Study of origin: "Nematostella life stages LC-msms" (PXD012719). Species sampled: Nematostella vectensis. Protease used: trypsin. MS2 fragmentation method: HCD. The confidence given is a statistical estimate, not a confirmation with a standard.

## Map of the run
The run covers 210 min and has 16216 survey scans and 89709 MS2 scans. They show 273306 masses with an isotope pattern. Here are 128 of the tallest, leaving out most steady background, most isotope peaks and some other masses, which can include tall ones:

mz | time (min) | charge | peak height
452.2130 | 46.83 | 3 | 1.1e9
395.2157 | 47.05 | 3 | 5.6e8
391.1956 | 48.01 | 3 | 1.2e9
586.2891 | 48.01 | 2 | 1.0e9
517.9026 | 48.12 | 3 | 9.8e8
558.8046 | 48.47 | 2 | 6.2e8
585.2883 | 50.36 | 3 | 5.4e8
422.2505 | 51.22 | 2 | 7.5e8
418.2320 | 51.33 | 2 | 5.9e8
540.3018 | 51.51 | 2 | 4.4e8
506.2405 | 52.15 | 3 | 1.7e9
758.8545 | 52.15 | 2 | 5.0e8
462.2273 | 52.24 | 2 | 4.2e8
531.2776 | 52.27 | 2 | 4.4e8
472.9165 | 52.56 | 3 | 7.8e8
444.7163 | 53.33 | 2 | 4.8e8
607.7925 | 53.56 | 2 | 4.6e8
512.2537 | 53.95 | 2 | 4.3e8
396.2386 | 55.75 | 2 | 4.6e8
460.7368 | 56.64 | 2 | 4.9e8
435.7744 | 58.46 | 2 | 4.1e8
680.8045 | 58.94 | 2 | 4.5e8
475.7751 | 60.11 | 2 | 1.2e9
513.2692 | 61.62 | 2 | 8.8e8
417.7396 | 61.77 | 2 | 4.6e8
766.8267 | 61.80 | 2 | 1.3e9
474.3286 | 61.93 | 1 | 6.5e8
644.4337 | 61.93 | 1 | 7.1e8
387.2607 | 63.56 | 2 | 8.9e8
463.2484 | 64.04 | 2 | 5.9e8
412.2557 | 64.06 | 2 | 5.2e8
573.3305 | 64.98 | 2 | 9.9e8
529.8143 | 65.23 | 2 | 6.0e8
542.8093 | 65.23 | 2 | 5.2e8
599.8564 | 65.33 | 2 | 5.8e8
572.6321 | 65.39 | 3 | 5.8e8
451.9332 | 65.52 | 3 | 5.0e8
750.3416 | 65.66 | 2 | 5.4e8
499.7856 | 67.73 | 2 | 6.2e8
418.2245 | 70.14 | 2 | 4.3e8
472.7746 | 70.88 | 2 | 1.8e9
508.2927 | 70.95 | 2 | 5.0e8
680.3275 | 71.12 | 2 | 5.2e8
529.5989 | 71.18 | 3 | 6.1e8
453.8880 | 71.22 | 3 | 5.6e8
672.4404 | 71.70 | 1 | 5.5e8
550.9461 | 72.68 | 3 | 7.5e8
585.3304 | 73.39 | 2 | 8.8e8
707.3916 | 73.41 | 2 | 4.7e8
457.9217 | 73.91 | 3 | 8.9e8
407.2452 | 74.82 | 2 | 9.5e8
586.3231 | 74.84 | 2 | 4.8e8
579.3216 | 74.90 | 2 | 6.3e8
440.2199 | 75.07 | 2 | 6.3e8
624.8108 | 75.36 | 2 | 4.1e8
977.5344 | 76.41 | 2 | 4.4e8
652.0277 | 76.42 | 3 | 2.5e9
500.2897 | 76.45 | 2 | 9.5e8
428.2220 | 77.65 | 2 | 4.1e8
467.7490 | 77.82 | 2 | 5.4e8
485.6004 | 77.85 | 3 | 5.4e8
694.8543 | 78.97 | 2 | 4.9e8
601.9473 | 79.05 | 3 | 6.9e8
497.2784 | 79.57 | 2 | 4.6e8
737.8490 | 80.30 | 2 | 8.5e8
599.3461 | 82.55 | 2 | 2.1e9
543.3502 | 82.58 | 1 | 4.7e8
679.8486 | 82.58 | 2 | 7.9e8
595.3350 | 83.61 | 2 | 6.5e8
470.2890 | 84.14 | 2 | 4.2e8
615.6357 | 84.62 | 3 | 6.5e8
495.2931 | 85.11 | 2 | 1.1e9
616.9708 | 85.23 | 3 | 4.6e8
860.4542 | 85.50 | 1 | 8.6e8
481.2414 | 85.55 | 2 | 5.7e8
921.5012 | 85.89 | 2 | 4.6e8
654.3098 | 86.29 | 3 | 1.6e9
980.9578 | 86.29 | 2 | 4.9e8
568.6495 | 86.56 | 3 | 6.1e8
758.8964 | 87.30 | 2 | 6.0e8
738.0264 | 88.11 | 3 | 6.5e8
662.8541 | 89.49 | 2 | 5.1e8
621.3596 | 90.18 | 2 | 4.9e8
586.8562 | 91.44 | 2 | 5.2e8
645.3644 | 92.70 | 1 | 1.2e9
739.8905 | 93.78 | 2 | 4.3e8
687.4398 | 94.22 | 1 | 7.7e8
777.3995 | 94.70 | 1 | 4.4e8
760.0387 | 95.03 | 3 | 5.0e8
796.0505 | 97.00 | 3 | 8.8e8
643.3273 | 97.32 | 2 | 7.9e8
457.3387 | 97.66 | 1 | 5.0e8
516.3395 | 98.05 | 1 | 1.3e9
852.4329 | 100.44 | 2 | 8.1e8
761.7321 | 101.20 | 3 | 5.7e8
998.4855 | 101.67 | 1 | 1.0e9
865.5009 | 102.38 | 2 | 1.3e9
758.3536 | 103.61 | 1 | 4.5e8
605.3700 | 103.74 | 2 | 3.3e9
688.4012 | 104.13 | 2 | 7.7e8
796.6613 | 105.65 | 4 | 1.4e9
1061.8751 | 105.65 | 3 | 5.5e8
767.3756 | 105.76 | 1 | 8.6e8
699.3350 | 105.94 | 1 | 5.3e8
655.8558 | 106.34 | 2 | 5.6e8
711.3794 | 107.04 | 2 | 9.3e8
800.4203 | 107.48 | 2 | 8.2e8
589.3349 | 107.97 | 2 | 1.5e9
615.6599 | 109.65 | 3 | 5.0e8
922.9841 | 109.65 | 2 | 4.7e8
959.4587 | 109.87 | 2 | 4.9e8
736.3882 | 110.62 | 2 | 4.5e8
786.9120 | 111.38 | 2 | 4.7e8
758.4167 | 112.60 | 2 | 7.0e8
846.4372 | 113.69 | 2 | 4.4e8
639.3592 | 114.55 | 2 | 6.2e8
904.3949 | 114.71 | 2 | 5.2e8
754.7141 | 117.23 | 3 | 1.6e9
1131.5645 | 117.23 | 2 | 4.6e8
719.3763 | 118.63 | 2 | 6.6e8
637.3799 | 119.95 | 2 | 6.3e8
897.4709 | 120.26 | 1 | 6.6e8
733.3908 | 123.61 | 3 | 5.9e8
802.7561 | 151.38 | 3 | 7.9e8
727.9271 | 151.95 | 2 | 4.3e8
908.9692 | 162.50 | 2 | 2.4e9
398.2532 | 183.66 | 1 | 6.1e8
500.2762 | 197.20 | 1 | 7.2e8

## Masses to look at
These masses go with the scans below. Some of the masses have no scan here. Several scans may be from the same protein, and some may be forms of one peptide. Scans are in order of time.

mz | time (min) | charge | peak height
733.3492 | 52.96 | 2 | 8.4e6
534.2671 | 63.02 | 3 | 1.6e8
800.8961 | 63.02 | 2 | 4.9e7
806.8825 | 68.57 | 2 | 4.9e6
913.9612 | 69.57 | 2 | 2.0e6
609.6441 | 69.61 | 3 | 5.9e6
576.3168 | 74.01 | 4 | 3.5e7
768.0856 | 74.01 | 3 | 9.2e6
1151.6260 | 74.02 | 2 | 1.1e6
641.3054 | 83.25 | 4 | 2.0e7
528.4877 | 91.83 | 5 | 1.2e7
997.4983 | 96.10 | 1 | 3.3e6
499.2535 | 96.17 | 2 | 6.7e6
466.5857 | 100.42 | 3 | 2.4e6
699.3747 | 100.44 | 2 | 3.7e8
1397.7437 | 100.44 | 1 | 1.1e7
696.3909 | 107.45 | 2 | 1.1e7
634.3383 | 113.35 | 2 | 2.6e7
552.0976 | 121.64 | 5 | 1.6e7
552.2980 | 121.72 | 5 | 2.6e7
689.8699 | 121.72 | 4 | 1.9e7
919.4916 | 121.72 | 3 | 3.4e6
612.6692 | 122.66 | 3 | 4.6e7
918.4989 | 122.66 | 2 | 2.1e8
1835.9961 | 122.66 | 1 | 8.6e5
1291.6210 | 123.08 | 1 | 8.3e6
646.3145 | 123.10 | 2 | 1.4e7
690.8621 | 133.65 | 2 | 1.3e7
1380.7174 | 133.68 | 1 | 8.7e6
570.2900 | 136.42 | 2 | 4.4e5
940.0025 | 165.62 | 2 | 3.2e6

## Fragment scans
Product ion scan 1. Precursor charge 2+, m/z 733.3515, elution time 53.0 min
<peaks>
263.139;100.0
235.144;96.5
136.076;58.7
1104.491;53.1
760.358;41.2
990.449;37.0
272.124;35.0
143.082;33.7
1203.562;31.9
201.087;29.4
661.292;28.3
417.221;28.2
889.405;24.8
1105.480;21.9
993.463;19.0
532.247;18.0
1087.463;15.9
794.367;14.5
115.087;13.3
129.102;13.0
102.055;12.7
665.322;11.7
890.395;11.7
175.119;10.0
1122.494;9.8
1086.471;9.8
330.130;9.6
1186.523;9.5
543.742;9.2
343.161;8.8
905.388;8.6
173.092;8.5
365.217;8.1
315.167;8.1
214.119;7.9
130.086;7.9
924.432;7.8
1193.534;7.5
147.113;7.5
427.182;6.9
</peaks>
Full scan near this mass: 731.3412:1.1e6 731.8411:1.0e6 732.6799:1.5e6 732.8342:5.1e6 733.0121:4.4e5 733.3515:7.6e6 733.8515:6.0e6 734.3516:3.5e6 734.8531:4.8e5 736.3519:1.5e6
Labelled peaks: {"immonium E": 102.055, "immonium Y": 136.076, "y1": 175.119, "int VN": 214.119, "a2": 235.144, "b2": 263.139, "int VNT": 315.167, "y3": 417.221, "y4": 532.247, "y9-18^2": 543.742, "y5": 661.292, "y6": 760.358, "y7": 889.405, "y8": 990.449, "y9-18": 1086.471, "y9-17": 1087.463, "y9": 1104.491, "y10-17": 1186.523, "y10": 1203.562}
Peptide call: VYVNTEVEDNQR
Assignment confidence: 99%
From: Protein disulfide-isomerase (NEMVEDRAFT_v1g118540, A7SHH5)

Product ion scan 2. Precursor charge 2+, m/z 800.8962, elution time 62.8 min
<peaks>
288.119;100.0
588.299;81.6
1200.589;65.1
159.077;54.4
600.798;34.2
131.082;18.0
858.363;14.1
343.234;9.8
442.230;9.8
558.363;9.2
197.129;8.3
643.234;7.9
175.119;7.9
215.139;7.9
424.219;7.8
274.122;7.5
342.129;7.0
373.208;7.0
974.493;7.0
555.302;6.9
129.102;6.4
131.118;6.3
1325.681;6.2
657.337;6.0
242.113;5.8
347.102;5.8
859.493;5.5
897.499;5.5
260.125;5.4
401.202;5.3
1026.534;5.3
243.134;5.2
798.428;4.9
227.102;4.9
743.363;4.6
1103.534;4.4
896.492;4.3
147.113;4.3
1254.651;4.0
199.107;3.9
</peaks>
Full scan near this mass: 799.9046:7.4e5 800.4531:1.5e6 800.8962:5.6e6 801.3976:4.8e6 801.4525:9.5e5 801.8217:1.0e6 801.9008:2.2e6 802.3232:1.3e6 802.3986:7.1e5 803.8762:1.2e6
Labelled peaks: {"y1-18": 129.102, "a2": 131.082, "y1": 147.113, "b2": 159.077, "int PV": 197.129, "int PE-28": 199.107, "int EI-28": 215.139, "int PE": 227.102, "int EI": 243.134, "a3": 260.125, "b3": 288.119, "int PED": 342.129, "y3": 343.234, "a4": 373.208, "b4": 401.202, "y5": 558.363, "y10^2": 600.798, "int PEDWD": 643.234, "y11^2": 657.337, "y8": 974.493, "y9": 1103.534, "y10": 1200.589}
Peptide call: SAEIPEDWDSKPVK
Assignment confidence: 99%
From: Protein disulfide-isomerase (NEMVEDRAFT_v1g118540, A7SHH5)

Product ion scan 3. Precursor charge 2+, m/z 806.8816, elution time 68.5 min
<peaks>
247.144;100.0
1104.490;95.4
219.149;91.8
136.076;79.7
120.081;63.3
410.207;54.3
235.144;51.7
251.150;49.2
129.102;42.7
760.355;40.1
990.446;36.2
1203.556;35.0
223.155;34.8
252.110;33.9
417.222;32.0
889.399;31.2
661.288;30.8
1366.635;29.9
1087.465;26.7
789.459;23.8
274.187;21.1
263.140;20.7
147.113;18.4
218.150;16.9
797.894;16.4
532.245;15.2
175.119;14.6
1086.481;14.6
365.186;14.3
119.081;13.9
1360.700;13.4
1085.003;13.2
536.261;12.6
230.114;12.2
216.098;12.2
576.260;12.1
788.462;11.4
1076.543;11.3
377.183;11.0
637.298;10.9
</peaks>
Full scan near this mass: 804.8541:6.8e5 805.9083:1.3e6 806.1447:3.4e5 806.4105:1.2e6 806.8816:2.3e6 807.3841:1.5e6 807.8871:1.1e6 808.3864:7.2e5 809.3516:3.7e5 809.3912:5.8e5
Against scan 1, the neutral mass is about 147.06 Da heavier. Shared peaks include that scan's y3, y4, y5, y6, y7, y8, y9 and y10. Moved by the same mass: that scan's b2 to 410.207 (b3 here).
Labelled peaks: {"immonium F": 120.081, "immonium Y": 136.076, "y1": 175.119, "int NT": 216.098, "a2": 219.149, "int VY-28": 235.144, "b2": 247.144, "int VY": 263.140, "int YVN": 377.183, "b3": 410.207, "y3": 417.222, "y4": 532.245, "y5": 661.288, "y6": 760.355, "y7": 889.399, "y8": 990.446, "y9-18": 1086.481, "y9-17": 1087.465, "y9": 1104.490, "y10": 1203.556}
Peptide call: FVYVNTEVEDNQR
Assignment confidence: 99%
From: Protein disulfide-isomerase (NEMVEDRAFT_v1g118540, A7SHH5)

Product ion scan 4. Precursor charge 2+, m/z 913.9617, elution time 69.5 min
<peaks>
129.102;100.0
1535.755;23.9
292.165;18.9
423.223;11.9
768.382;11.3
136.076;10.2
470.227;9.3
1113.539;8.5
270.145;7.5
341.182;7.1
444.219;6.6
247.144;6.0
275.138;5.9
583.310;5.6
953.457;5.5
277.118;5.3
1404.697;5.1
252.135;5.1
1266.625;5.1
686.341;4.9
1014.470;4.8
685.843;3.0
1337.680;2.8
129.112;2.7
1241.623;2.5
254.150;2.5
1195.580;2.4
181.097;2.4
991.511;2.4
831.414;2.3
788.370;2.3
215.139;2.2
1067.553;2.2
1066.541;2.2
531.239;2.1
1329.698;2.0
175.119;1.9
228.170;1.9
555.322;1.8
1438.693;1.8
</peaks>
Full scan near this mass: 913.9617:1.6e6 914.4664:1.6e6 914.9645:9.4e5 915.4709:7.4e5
Labelled peaks: {"immonium Y": 136.076, "int PTA-18": 252.135, "int PTA": 270.145, "b2-17": 275.138, "y2-18": 277.118, "b2": 292.165, "int PTAA": 341.182, "y3": 423.223, "int PTAAE": 470.227, "int PTAAEI": 583.310, "y14^2": 768.382, "b15^2": 831.414, "y8": 953.457, "y9": 1066.541, "y9+i": 1067.553, "y10": 1195.580, "y11": 1266.625, "b13": 1404.697, "y13": 1438.693, "y14": 1535.755}
Peptide call: YKPTAAEITSENVKEF
Assignment confidence: 99%
From: Protein disulfide-isomerase (NEMVEDRAFT_v1g118540, A7SHH5)

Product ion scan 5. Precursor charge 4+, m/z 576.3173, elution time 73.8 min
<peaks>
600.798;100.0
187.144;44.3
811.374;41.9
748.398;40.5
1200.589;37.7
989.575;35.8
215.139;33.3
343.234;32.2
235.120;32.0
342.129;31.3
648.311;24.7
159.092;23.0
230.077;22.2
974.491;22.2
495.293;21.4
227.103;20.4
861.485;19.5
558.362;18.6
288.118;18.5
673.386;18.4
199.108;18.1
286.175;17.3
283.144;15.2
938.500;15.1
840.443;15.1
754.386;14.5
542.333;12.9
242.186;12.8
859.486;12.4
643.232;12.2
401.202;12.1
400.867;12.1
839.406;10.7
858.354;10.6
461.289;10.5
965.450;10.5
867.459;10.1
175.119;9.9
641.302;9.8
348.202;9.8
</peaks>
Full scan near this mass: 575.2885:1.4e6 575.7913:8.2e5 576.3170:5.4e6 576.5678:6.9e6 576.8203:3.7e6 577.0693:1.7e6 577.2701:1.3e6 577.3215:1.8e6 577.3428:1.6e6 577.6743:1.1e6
Compared with scan 2, the neutral mass is about 701.46 Da heavier. The peaks in common include scan 2's y3, y5, y8, y10 and y10^2. Moved by the same mass: scan 2's b3 to 989.575 (b9 here).
Labelled peaks: {"immonium W": 159.092, "b2": 242.186, "int SAE": 288.118, "int PED": 342.129, "y3": 343.234, "int PHL": 348.202, "y10^3": 400.867, "int LSAE": 401.202, "int PHLL": 461.289, "b9^2": 495.293, "y5": 558.362, "y10^2": 600.798, "int PEDWD": 643.232, "y6": 673.386, "y8": 974.491, "b9": 989.575, "y10": 1200.589}
Peptide call: LKPHLLSAEIPEDWDSKPVK
Assignment confidence: 90%
From: Protein disulfide-isomerase (NEMVEDRAFT_v1g118540, A7SHH5)

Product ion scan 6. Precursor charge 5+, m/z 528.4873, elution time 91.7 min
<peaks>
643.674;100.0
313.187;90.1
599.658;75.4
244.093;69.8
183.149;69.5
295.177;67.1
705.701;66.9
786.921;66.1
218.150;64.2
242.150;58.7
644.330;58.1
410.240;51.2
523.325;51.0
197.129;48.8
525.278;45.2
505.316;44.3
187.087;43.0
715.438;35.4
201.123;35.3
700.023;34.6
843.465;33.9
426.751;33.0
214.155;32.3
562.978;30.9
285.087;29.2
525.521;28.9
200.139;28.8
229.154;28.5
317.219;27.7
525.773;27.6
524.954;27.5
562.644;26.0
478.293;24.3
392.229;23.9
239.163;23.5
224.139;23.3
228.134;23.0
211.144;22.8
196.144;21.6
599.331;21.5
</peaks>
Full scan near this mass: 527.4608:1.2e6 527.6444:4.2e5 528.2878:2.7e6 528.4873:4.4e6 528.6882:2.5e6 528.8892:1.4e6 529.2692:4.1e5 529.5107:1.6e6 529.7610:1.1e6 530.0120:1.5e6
Labelled peaks: {"int PI-28": 183.149, "y2-18": 200.139, "y2-17": 201.123, "int PI": 211.144, "a2": 214.155, "y2": 218.150, "b2-18": 224.139, "b2": 242.150, "int DQ": 244.093, "b3-18": 295.177, "b3": 313.187, "y3": 317.219, "b4-18": 392.229, "b4": 410.240, "y8^2": 426.751, "b5-18": 505.316, "b5": 523.325, "y14^3": 524.954, "y15^3": 562.644, "y15^3+i": 562.978, "y17^3": 643.674, "y18^3": 705.701, "y7": 715.438, "y14^2": 786.921, "y15^2": 843.465}
Peptide call: QLAPIWDQLGEKYKDHADIVVAK via the M+1 peak
Assignment confidence: 99%
From: Protein disulfide-isomerase (NEMVEDRAFT_v1g118540, A7SHH5)

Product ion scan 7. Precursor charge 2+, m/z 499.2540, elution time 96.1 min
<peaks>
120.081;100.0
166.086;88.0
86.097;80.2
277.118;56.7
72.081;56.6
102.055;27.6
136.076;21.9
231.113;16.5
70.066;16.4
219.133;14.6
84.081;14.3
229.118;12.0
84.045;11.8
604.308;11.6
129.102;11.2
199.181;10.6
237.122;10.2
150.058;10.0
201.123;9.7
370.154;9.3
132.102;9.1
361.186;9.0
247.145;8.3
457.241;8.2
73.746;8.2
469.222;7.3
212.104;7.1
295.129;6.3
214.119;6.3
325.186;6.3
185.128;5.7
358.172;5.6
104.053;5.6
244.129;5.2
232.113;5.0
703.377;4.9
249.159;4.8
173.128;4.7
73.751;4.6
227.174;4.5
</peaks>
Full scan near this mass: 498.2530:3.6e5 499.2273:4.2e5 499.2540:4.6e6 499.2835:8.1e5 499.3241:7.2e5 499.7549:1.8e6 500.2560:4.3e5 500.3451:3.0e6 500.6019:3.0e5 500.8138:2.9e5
Labelled peaks: {"immonium V": 72.081, "immonium E-18": 84.045, "immonium K-17": 84.081, "immonium E": 102.055, "immonium F": 120.081, "y1": 166.086, "int VE-28": 201.123, "int NV": 214.119, "int VE": 229.118, "b2": 244.129, "int VF": 247.145, "y2-18": 277.118, "y2": 295.129, "b3": 358.172, "int NVF": 361.186, "b4": 457.241, "b5": 604.308, "b6": 703.377}
Peptide call: DKNVFVEF
Assignment confidence: 99%
From: Protein disulfide-isomerase (NEMVEDRAFT_v1g118540, A7SHH5)

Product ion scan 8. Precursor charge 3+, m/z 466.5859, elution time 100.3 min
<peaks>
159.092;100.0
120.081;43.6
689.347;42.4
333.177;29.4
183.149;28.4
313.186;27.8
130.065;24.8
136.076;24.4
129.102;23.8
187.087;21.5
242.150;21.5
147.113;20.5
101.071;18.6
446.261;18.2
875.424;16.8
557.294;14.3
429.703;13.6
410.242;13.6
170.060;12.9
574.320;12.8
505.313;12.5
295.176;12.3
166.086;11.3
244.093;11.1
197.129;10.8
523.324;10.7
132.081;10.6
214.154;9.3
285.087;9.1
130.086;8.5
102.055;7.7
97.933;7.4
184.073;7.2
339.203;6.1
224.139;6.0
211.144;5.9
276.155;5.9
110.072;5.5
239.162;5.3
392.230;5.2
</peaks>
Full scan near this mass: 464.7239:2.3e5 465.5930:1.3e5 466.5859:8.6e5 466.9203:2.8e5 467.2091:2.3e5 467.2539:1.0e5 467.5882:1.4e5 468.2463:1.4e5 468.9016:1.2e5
Labelled peaks: {"a1": 101.071, "immonium E": 102.055, "y1-18": 129.102, "y1-17": 130.086, "y1": 147.113, "immonium W": 159.092, "int PI-28": 183.149, "int PI": 211.144, "a2": 214.154, "b2-18": 224.139, "b2": 242.150, "int DQ": 244.093, "y2": 276.155, "b3-18": 295.176, "b3": 313.186, "y3": 333.177, "b4-18": 392.230, "b4": 410.242, "y7-17^2": 429.703, "y4": 446.261, "b5-18": 505.313, "b5": 523.324, "y5-17": 557.294, "y5": 574.320, "y6": 689.347, "y7": 875.424}
Peptide call: QLAPIWDQLGEK
Assignment confidence: 99%
From: Protein disulfide-isomerase (NEMVEDRAFT_v1g118540, A7SHH5)

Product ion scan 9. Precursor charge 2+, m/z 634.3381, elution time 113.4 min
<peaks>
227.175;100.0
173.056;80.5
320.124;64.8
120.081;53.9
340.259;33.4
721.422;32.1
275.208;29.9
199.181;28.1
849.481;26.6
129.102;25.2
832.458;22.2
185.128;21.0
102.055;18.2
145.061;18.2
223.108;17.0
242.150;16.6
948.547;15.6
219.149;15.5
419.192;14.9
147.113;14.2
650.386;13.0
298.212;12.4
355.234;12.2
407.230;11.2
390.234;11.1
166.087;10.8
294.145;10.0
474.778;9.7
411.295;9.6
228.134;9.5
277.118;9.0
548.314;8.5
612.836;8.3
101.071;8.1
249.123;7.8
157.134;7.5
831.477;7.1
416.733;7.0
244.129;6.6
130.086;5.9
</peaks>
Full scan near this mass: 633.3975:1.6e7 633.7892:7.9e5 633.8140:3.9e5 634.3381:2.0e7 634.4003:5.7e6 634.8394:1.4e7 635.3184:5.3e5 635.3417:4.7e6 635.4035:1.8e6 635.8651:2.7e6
Labelled peaks: {"immonium Q": 101.071, "immonium E": 102.055, "immonium F": 120.081, "y1-18": 129.102, "y1-17": 130.086, "a1": 145.061, "y1": 147.113, "b1": 173.056, "int VQ": 228.134, "int DK": 244.129, "y2": 275.208, "b2": 320.124, "y3": 390.234, "y7-17^2": 416.733, "b3": 419.192, "y8^2": 474.778, "y9^2": 548.314, "y5": 650.386, "y6": 721.422, "y7-18": 831.477, "y7-17": 832.458, "y7": 849.481, "y8": 948.547}
Peptide call: (+43.01)-EFVQAFLDKK
Assignment confidence: 90%
From: Protein disulfide-isomerase (NEMVEDRAFT_v1g118540, A7SHH5)

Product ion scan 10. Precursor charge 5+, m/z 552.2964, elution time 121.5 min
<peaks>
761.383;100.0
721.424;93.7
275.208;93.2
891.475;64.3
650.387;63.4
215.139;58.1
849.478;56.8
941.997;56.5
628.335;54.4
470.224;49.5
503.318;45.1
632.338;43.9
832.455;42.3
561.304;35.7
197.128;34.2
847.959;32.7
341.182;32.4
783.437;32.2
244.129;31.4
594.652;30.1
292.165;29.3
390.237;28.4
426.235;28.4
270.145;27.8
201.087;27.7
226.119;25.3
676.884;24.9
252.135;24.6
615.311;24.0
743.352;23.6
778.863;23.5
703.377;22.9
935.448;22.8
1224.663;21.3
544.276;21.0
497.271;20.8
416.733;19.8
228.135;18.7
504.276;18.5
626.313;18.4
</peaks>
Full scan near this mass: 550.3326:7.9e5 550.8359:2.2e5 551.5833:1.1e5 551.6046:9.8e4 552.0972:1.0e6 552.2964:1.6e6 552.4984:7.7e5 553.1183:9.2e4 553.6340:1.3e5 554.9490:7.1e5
Labelled peaks: {"int IT-18": 197.128, "int AE": 201.087, "int IT": 215.139, "int VQ": 228.135, "int DK": 244.129, "int PTA-18": 252.135, "int PTA": 270.145, "y2": 275.208, "b2": 292.165, "int PTAA": 341.182, "y3": 390.237, "y7-17^2": 416.733, "int PTAAE": 470.224, "y4": 503.318, "b5-17": 544.276, "b5": 561.304, "y15^3": 594.652, "b6-17": 615.311, "y16^3": 628.335, "b6": 632.338, "y5": 650.387, "y11^2": 676.884, "y6": 721.424, "b7": 761.383, "y13^2": 783.437, "y7-17": 832.455, "y14^2": 847.959, "y7": 849.478, "y15^2": 891.475, "y16^2": 941.997, "y10": 1224.663}
Peptide call: YKPTAAEITSENVKEFVQAFLDKK via the M+1 peak
Assignment confidence: 99%
From: Protein disulfide-isomerase (NEMVEDRAFT_v1g118540, A7SHH5)

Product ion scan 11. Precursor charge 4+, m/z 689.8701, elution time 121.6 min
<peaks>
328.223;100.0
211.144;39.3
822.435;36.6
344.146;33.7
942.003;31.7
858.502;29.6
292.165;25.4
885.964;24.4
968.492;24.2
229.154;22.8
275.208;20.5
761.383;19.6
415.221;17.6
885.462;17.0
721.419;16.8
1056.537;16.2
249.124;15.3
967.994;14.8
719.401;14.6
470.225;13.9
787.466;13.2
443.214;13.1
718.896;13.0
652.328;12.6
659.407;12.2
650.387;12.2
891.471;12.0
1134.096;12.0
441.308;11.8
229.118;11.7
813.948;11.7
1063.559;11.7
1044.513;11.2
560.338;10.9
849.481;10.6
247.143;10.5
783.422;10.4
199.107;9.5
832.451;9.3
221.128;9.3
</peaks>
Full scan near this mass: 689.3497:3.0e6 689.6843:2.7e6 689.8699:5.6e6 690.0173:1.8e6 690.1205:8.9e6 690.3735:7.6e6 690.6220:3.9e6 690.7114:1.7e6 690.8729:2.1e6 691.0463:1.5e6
Compared with scan 9, this peptide measures about 1488.79 Da heavier. The peaks in common include that scan's y2, y5, y6 and y7.
Labelled peaks: {"y2": 275.208, "b2": 292.165, "int AEIT": 415.221, "int PTAAE": 470.225, "y5": 650.387, "y6": 721.419, "b7": 761.383, "y22^3": 822.435, "y7-17": 832.451, "y7": 849.481, "y15^2": 891.471, "y16^2": 942.003, "y20^2": 1134.096}
Peptide call: YKPTAAEITSENVKEFVQAFLDKK
Assignment confidence: 90%
From: Protein disulfide-isomerase (NEMVEDRAFT_v1g118540, A7SHH5)
Likely co-fragmented peptide: IDDVPITEQTVAQVLQTAK (3+), giving b2 229.118, b3 344.146, b4 443.214, y5 560.338, y6 659.407, y7 787.466, y8 858.502

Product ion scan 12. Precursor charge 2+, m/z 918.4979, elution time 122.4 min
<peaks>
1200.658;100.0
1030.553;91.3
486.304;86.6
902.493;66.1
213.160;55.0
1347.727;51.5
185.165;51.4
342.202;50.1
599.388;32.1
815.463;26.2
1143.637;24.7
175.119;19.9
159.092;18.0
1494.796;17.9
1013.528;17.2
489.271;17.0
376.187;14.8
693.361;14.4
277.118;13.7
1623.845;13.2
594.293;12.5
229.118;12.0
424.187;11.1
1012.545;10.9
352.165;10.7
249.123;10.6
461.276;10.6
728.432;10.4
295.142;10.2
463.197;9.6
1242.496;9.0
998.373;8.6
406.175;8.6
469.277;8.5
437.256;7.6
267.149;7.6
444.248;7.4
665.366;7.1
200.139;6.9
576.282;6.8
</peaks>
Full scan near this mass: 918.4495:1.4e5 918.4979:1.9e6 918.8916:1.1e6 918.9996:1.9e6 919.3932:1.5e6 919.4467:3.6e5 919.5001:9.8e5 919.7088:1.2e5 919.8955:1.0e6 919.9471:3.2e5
Labelled peaks: {"y1": 175.119, "a2": 185.165, "b2": 213.160, "int VE": 229.118, "int EF-28": 249.123, "int FF-28": 267.149, "int EF": 277.118, "int FF": 295.142, "b3": 342.202, "int FFG": 352.165, "int VEF": 376.187, "int EFF-18": 406.175, "int EFF": 424.187, "a4": 461.276, "y4-17": 469.277, "y4": 486.304, "b4": 489.271, "y5": 599.388, "y12-18^2": 665.366, "b6": 693.361, "y6": 728.432, "y7": 815.463, "y8": 902.493, "y9-18": 1012.545, "y9-17": 1013.528, "y9": 1030.553, "y10": 1143.637, "y11": 1200.658, "y12": 1347.727, "y13": 1494.796, "y14": 1623.845}
Peptide call: IVEFFGIQSSELPTIR
Assignment confidence: 99%
From: Protein disulfide-isomerase (NEMVEDRAFT_v1g118540, A7SHH5)

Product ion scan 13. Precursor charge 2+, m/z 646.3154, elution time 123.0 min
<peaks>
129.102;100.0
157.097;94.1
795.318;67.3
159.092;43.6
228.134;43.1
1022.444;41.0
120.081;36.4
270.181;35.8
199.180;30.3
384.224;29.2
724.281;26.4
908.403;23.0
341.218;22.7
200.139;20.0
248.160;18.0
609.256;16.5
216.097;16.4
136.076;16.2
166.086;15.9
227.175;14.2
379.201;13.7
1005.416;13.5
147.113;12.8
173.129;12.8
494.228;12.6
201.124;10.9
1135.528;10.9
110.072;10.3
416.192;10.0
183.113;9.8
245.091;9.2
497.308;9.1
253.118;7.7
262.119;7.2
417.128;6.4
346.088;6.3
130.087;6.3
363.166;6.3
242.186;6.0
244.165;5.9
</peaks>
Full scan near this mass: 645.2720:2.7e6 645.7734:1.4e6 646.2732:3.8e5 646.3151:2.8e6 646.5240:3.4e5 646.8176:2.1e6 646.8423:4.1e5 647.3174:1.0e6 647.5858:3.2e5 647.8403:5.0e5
Labelled peaks: {"a1": 129.102, "y1-17": 130.087, "y1": 147.113, "b1": 157.097, "int IN-28": 200.139, "int IN": 228.134, "a2": 242.186, "y2": 248.160, "b2": 270.181, "int INL": 341.218, "int DDD": 346.088, "y3": 379.201, "b3": 384.224, "int ADDD": 417.128, "y4": 494.228, "b4": 497.308, "y5": 609.256, "y6": 724.281, "y7": 795.318, "y8": 908.403, "y9-17": 1005.416, "y9": 1022.444, "y10": 1135.528}
Peptide call: (+43.01)-LINLADDDMTK
Assignment confidence: 85%
From: Protein disulfide-isomerase (NEMVEDRAFT_v1g118540, A7SHH5)

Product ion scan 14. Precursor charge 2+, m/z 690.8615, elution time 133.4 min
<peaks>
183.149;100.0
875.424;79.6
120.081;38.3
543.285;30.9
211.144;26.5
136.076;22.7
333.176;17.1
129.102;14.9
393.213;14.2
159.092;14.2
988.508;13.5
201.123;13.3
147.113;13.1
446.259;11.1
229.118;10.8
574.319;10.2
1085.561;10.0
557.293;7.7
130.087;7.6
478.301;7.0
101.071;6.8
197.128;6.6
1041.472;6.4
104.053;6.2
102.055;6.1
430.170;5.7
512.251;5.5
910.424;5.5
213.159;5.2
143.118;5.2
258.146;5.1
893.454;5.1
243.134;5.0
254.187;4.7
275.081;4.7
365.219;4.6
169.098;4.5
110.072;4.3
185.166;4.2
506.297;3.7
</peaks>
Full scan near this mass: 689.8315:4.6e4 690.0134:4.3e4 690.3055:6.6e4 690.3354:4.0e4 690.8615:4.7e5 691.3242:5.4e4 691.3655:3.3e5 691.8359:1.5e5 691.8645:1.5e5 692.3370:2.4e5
Against scan 8, this peptide measures about 17.03 Da lighter. The peaks in common include that scan's y1, y3, y4, y5 and y7. Shifted by that mass: that scan's b4 to 393.213, b5 to 506.297.
Labelled peaks: {"immonium Q": 101.071, "immonium E": 102.055, "y1-18": 129.102, "y1-17": 130.087, "y1": 147.113, "immonium W": 159.092, "int AP": 169.098, "int PI-28": 183.149, "a2": 197.128, "int PI": 211.144, "y2-18": 258.146, "y3": 333.176, "a4": 365.219, "b4": 393.213, "int WDQ": 430.170, "y4": 446.259, "a5": 478.301, "b5": 506.297, "int PIWD": 512.251, "y9^2": 543.285, "y5-17": 557.293, "y5": 574.319, "y7": 875.424, "y8": 988.508, "y9": 1085.561}
Peptide call: (-17.03)-QLAPIWDQLGEK
Assignment confidence: 99%
From: Protein disulfide-isomerase (NEMVEDRAFT_v1g118540, A7SHH5)

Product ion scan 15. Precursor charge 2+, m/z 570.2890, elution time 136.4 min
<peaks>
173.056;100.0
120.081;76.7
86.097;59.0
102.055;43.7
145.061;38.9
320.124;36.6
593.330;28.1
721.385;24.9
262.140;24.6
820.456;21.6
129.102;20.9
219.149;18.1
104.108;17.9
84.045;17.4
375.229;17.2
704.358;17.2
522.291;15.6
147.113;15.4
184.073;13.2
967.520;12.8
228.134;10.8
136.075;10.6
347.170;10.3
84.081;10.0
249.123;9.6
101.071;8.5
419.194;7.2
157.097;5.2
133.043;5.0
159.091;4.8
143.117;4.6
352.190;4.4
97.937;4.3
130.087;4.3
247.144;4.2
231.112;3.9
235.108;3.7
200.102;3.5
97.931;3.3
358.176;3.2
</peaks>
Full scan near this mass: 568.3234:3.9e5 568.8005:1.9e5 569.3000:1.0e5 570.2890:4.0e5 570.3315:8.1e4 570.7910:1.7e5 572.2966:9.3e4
Relative to scan 9, this peptide measures about 128.10 Da lighter. The peaks in common include scan 9's b1, b2, b3 and y1. Moved by the same mass: scan 9's y3 to 262.140 (y2 here), y5 to 522.291 (y4 here), y6 to 593.330 (y5 here), y7 to 721.385 (y6 here), y8 to 820.456 (y7 here).
Labelled peaks: {"immonium E-18": 84.045, "immonium K-17": 84.081, "immonium L/I": 86.097, "immonium Q": 101.071, "immonium E": 102.055, "immonium F": 120.081, "y1-18": 129.102, "y1-17": 130.087, "a1": 145.061, "y1": 147.113, "b1": 173.056, "int QA": 200.102, "int FV-28": 219.149, "int VQ": 228.134, "int FV": 247.144, "y2": 262.140, "b2": 320.124, "int QAF": 347.170, "y6-18^2": 352.190, "b3": 419.194, "y4": 522.291, "y5": 593.330, "y6-17": 704.358, "y6": 721.385, "y7": 820.456, "y8": 967.520}
Peptide call: (+43.01)-EFVQAFLDK
Assignment confidence: 90%
From: Protein disulfide-isomerase (NEMVEDRAFT_v1g118540, A7SHH5)

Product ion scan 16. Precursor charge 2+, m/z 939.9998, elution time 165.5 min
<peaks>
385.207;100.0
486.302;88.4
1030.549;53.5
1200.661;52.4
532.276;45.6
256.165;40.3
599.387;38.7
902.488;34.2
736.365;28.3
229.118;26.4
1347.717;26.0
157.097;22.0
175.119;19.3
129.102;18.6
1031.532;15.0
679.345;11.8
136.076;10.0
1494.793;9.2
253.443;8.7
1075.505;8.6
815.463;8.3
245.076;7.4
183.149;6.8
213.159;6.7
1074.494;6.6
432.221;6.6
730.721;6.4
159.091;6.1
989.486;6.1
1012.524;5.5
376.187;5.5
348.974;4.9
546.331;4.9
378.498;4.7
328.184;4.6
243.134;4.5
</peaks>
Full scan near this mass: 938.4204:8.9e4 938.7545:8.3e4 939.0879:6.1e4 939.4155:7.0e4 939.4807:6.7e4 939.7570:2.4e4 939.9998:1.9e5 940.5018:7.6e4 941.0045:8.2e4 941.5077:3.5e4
Relative to scan 12, this peptide measures about 43.00 Da heavier. Shared peaks include that scan's y4, y5, y7, y8, y9, y11, y12 and y13. Shifted by that mass: that scan's b2 to 256.165, b3 to 385.207, b4 to 532.276, b6 to 736.365.
Labelled peaks: {"a1": 129.102, "b1": 157.097, "y1": 175.119, "int VE": 229.118, "int EL": 243.134, "b2": 256.165, "int VEF": 376.187, "b3": 385.207, "y4": 486.302, "b4": 532.276, "y5": 599.387, "b5": 679.345, "b6": 736.365, "y7": 815.463, "y8": 902.488, "y9": 1030.549, "y11": 1200.661, "y12": 1347.717, "y13": 1494.793}
Peptide call: (+43.01)-IVEFFGIQSSELPTIR
Assignment confidence: 90%
From: Protein disulfide-isomerase (NEMVEDRAFT_v1g118540, A7SHH5)

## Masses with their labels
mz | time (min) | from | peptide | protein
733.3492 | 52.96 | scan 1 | VYVNTEVEDNQR | Protein disulfide-isomerase (A7SHH5)
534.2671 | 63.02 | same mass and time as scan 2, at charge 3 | SAEIPEDWDSKPVK | Protein disulfide-isomerase (A7SHH5)
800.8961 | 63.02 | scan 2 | SAEIPEDWDSKPVK | Protein disulfide-isomerase (A7SHH5)
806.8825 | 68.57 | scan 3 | FVYVNTEVEDNQR | Protein disulfide-isomerase (A7SHH5)
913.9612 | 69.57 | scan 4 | YKPTAAEITSENVKEF | Protein disulfide-isomerase (A7SHH5)
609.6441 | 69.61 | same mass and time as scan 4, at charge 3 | YKPTAAEITSENVKEF | Protein disulfide-isomerase (A7SHH5)
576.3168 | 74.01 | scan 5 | LKPHLLSAEIPEDWDSKPVK | Protein disulfide-isomerase (A7SHH5)
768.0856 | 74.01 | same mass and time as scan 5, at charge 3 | LKPHLLSAEIPEDWDSKPVK | Protein disulfide-isomerase (A7SHH5)
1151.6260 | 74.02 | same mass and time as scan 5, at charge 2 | LKPHLLSAEIPEDWDSKPVK | Protein disulfide-isomerase (A7SHH5)
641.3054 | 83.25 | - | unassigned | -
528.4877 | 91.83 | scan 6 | QLAPIWDQLGEKYKDHADIVVAK via the M+1 peak | Protein disulfide-isomerase (A7SHH5)
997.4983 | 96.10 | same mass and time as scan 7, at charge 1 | DKNVFVEF | Protein disulfide-isomerase (A7SHH5)
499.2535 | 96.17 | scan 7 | DKNVFVEF | Protein disulfide-isomerase (A7SHH5)
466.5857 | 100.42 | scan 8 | QLAPIWDQLGEK | Protein disulfide-isomerase (A7SHH5)
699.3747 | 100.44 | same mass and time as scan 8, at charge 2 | QLAPIWDQLGEK | Protein disulfide-isomerase (A7SHH5)
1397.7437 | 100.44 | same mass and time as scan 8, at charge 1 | QLAPIWDQLGEK | Protein disulfide-isomerase (A7SHH5)
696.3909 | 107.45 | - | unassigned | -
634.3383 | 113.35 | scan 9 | (+43.01)-EFVQAFLDKK | Protein disulfide-isomerase (A7SHH5)
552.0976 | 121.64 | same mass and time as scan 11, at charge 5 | YKPTAAEITSENVKEFVQAFLDKK | Protein disulfide-isomerase (A7SHH5)
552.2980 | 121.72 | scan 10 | YKPTAAEITSENVKEFVQAFLDKK via the M+1 peak | Protein disulfide-isomerase (A7SHH5)
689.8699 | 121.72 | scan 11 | YKPTAAEITSENVKEFVQAFLDKK | Protein disulfide-isomerase (A7SHH5)
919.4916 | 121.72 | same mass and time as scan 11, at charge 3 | YKPTAAEITSENVKEFVQAFLDKK | Protein disulfide-isomerase (A7SHH5)
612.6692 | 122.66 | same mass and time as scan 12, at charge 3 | IVEFFGIQSSELPTIR | Protein disulfide-isomerase (A7SHH5)
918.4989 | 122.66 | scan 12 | IVEFFGIQSSELPTIR | Protein disulfide-isomerase (A7SHH5)
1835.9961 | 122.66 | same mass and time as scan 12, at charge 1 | IVEFFGIQSSELPTIR | Protein disulfide-isomerase (A7SHH5)
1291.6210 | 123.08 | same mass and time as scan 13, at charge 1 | (+43.01)-LINLADDDMTK | Protein disulfide-isomerase (A7SHH5)
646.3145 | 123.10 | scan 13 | (+43.01)-LINLADDDMTK | Protein disulfide-isomerase (A7SHH5)
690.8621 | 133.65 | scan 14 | (-17.03)-QLAPIWDQLGEK | Protein disulfide-isomerase (A7SHH5)
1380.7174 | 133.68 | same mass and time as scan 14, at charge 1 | (-17.03)-QLAPIWDQLGEK | Protein disulfide-isomerase (A7SHH5)
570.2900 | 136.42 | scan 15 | (+43.01)-EFVQAFLDK | Protein disulfide-isomerase (A7SHH5)
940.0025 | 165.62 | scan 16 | (+43.01)-IVEFFGIQSSELPTIR | Protein disulfide-isomerase (A7SHH5)

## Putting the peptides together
- Scans 1, 2, 3, 4, 5, 6, 7, 8, 9, 10, 11, 12, 13, 14, 15 and 16: 13 peptides of Protein disulfide-isomerase (NEMVEDRAFT_v1g118540, A7SHH5). These scans cover residues 284-367, 382-389 and 399-421 of its 481 residues.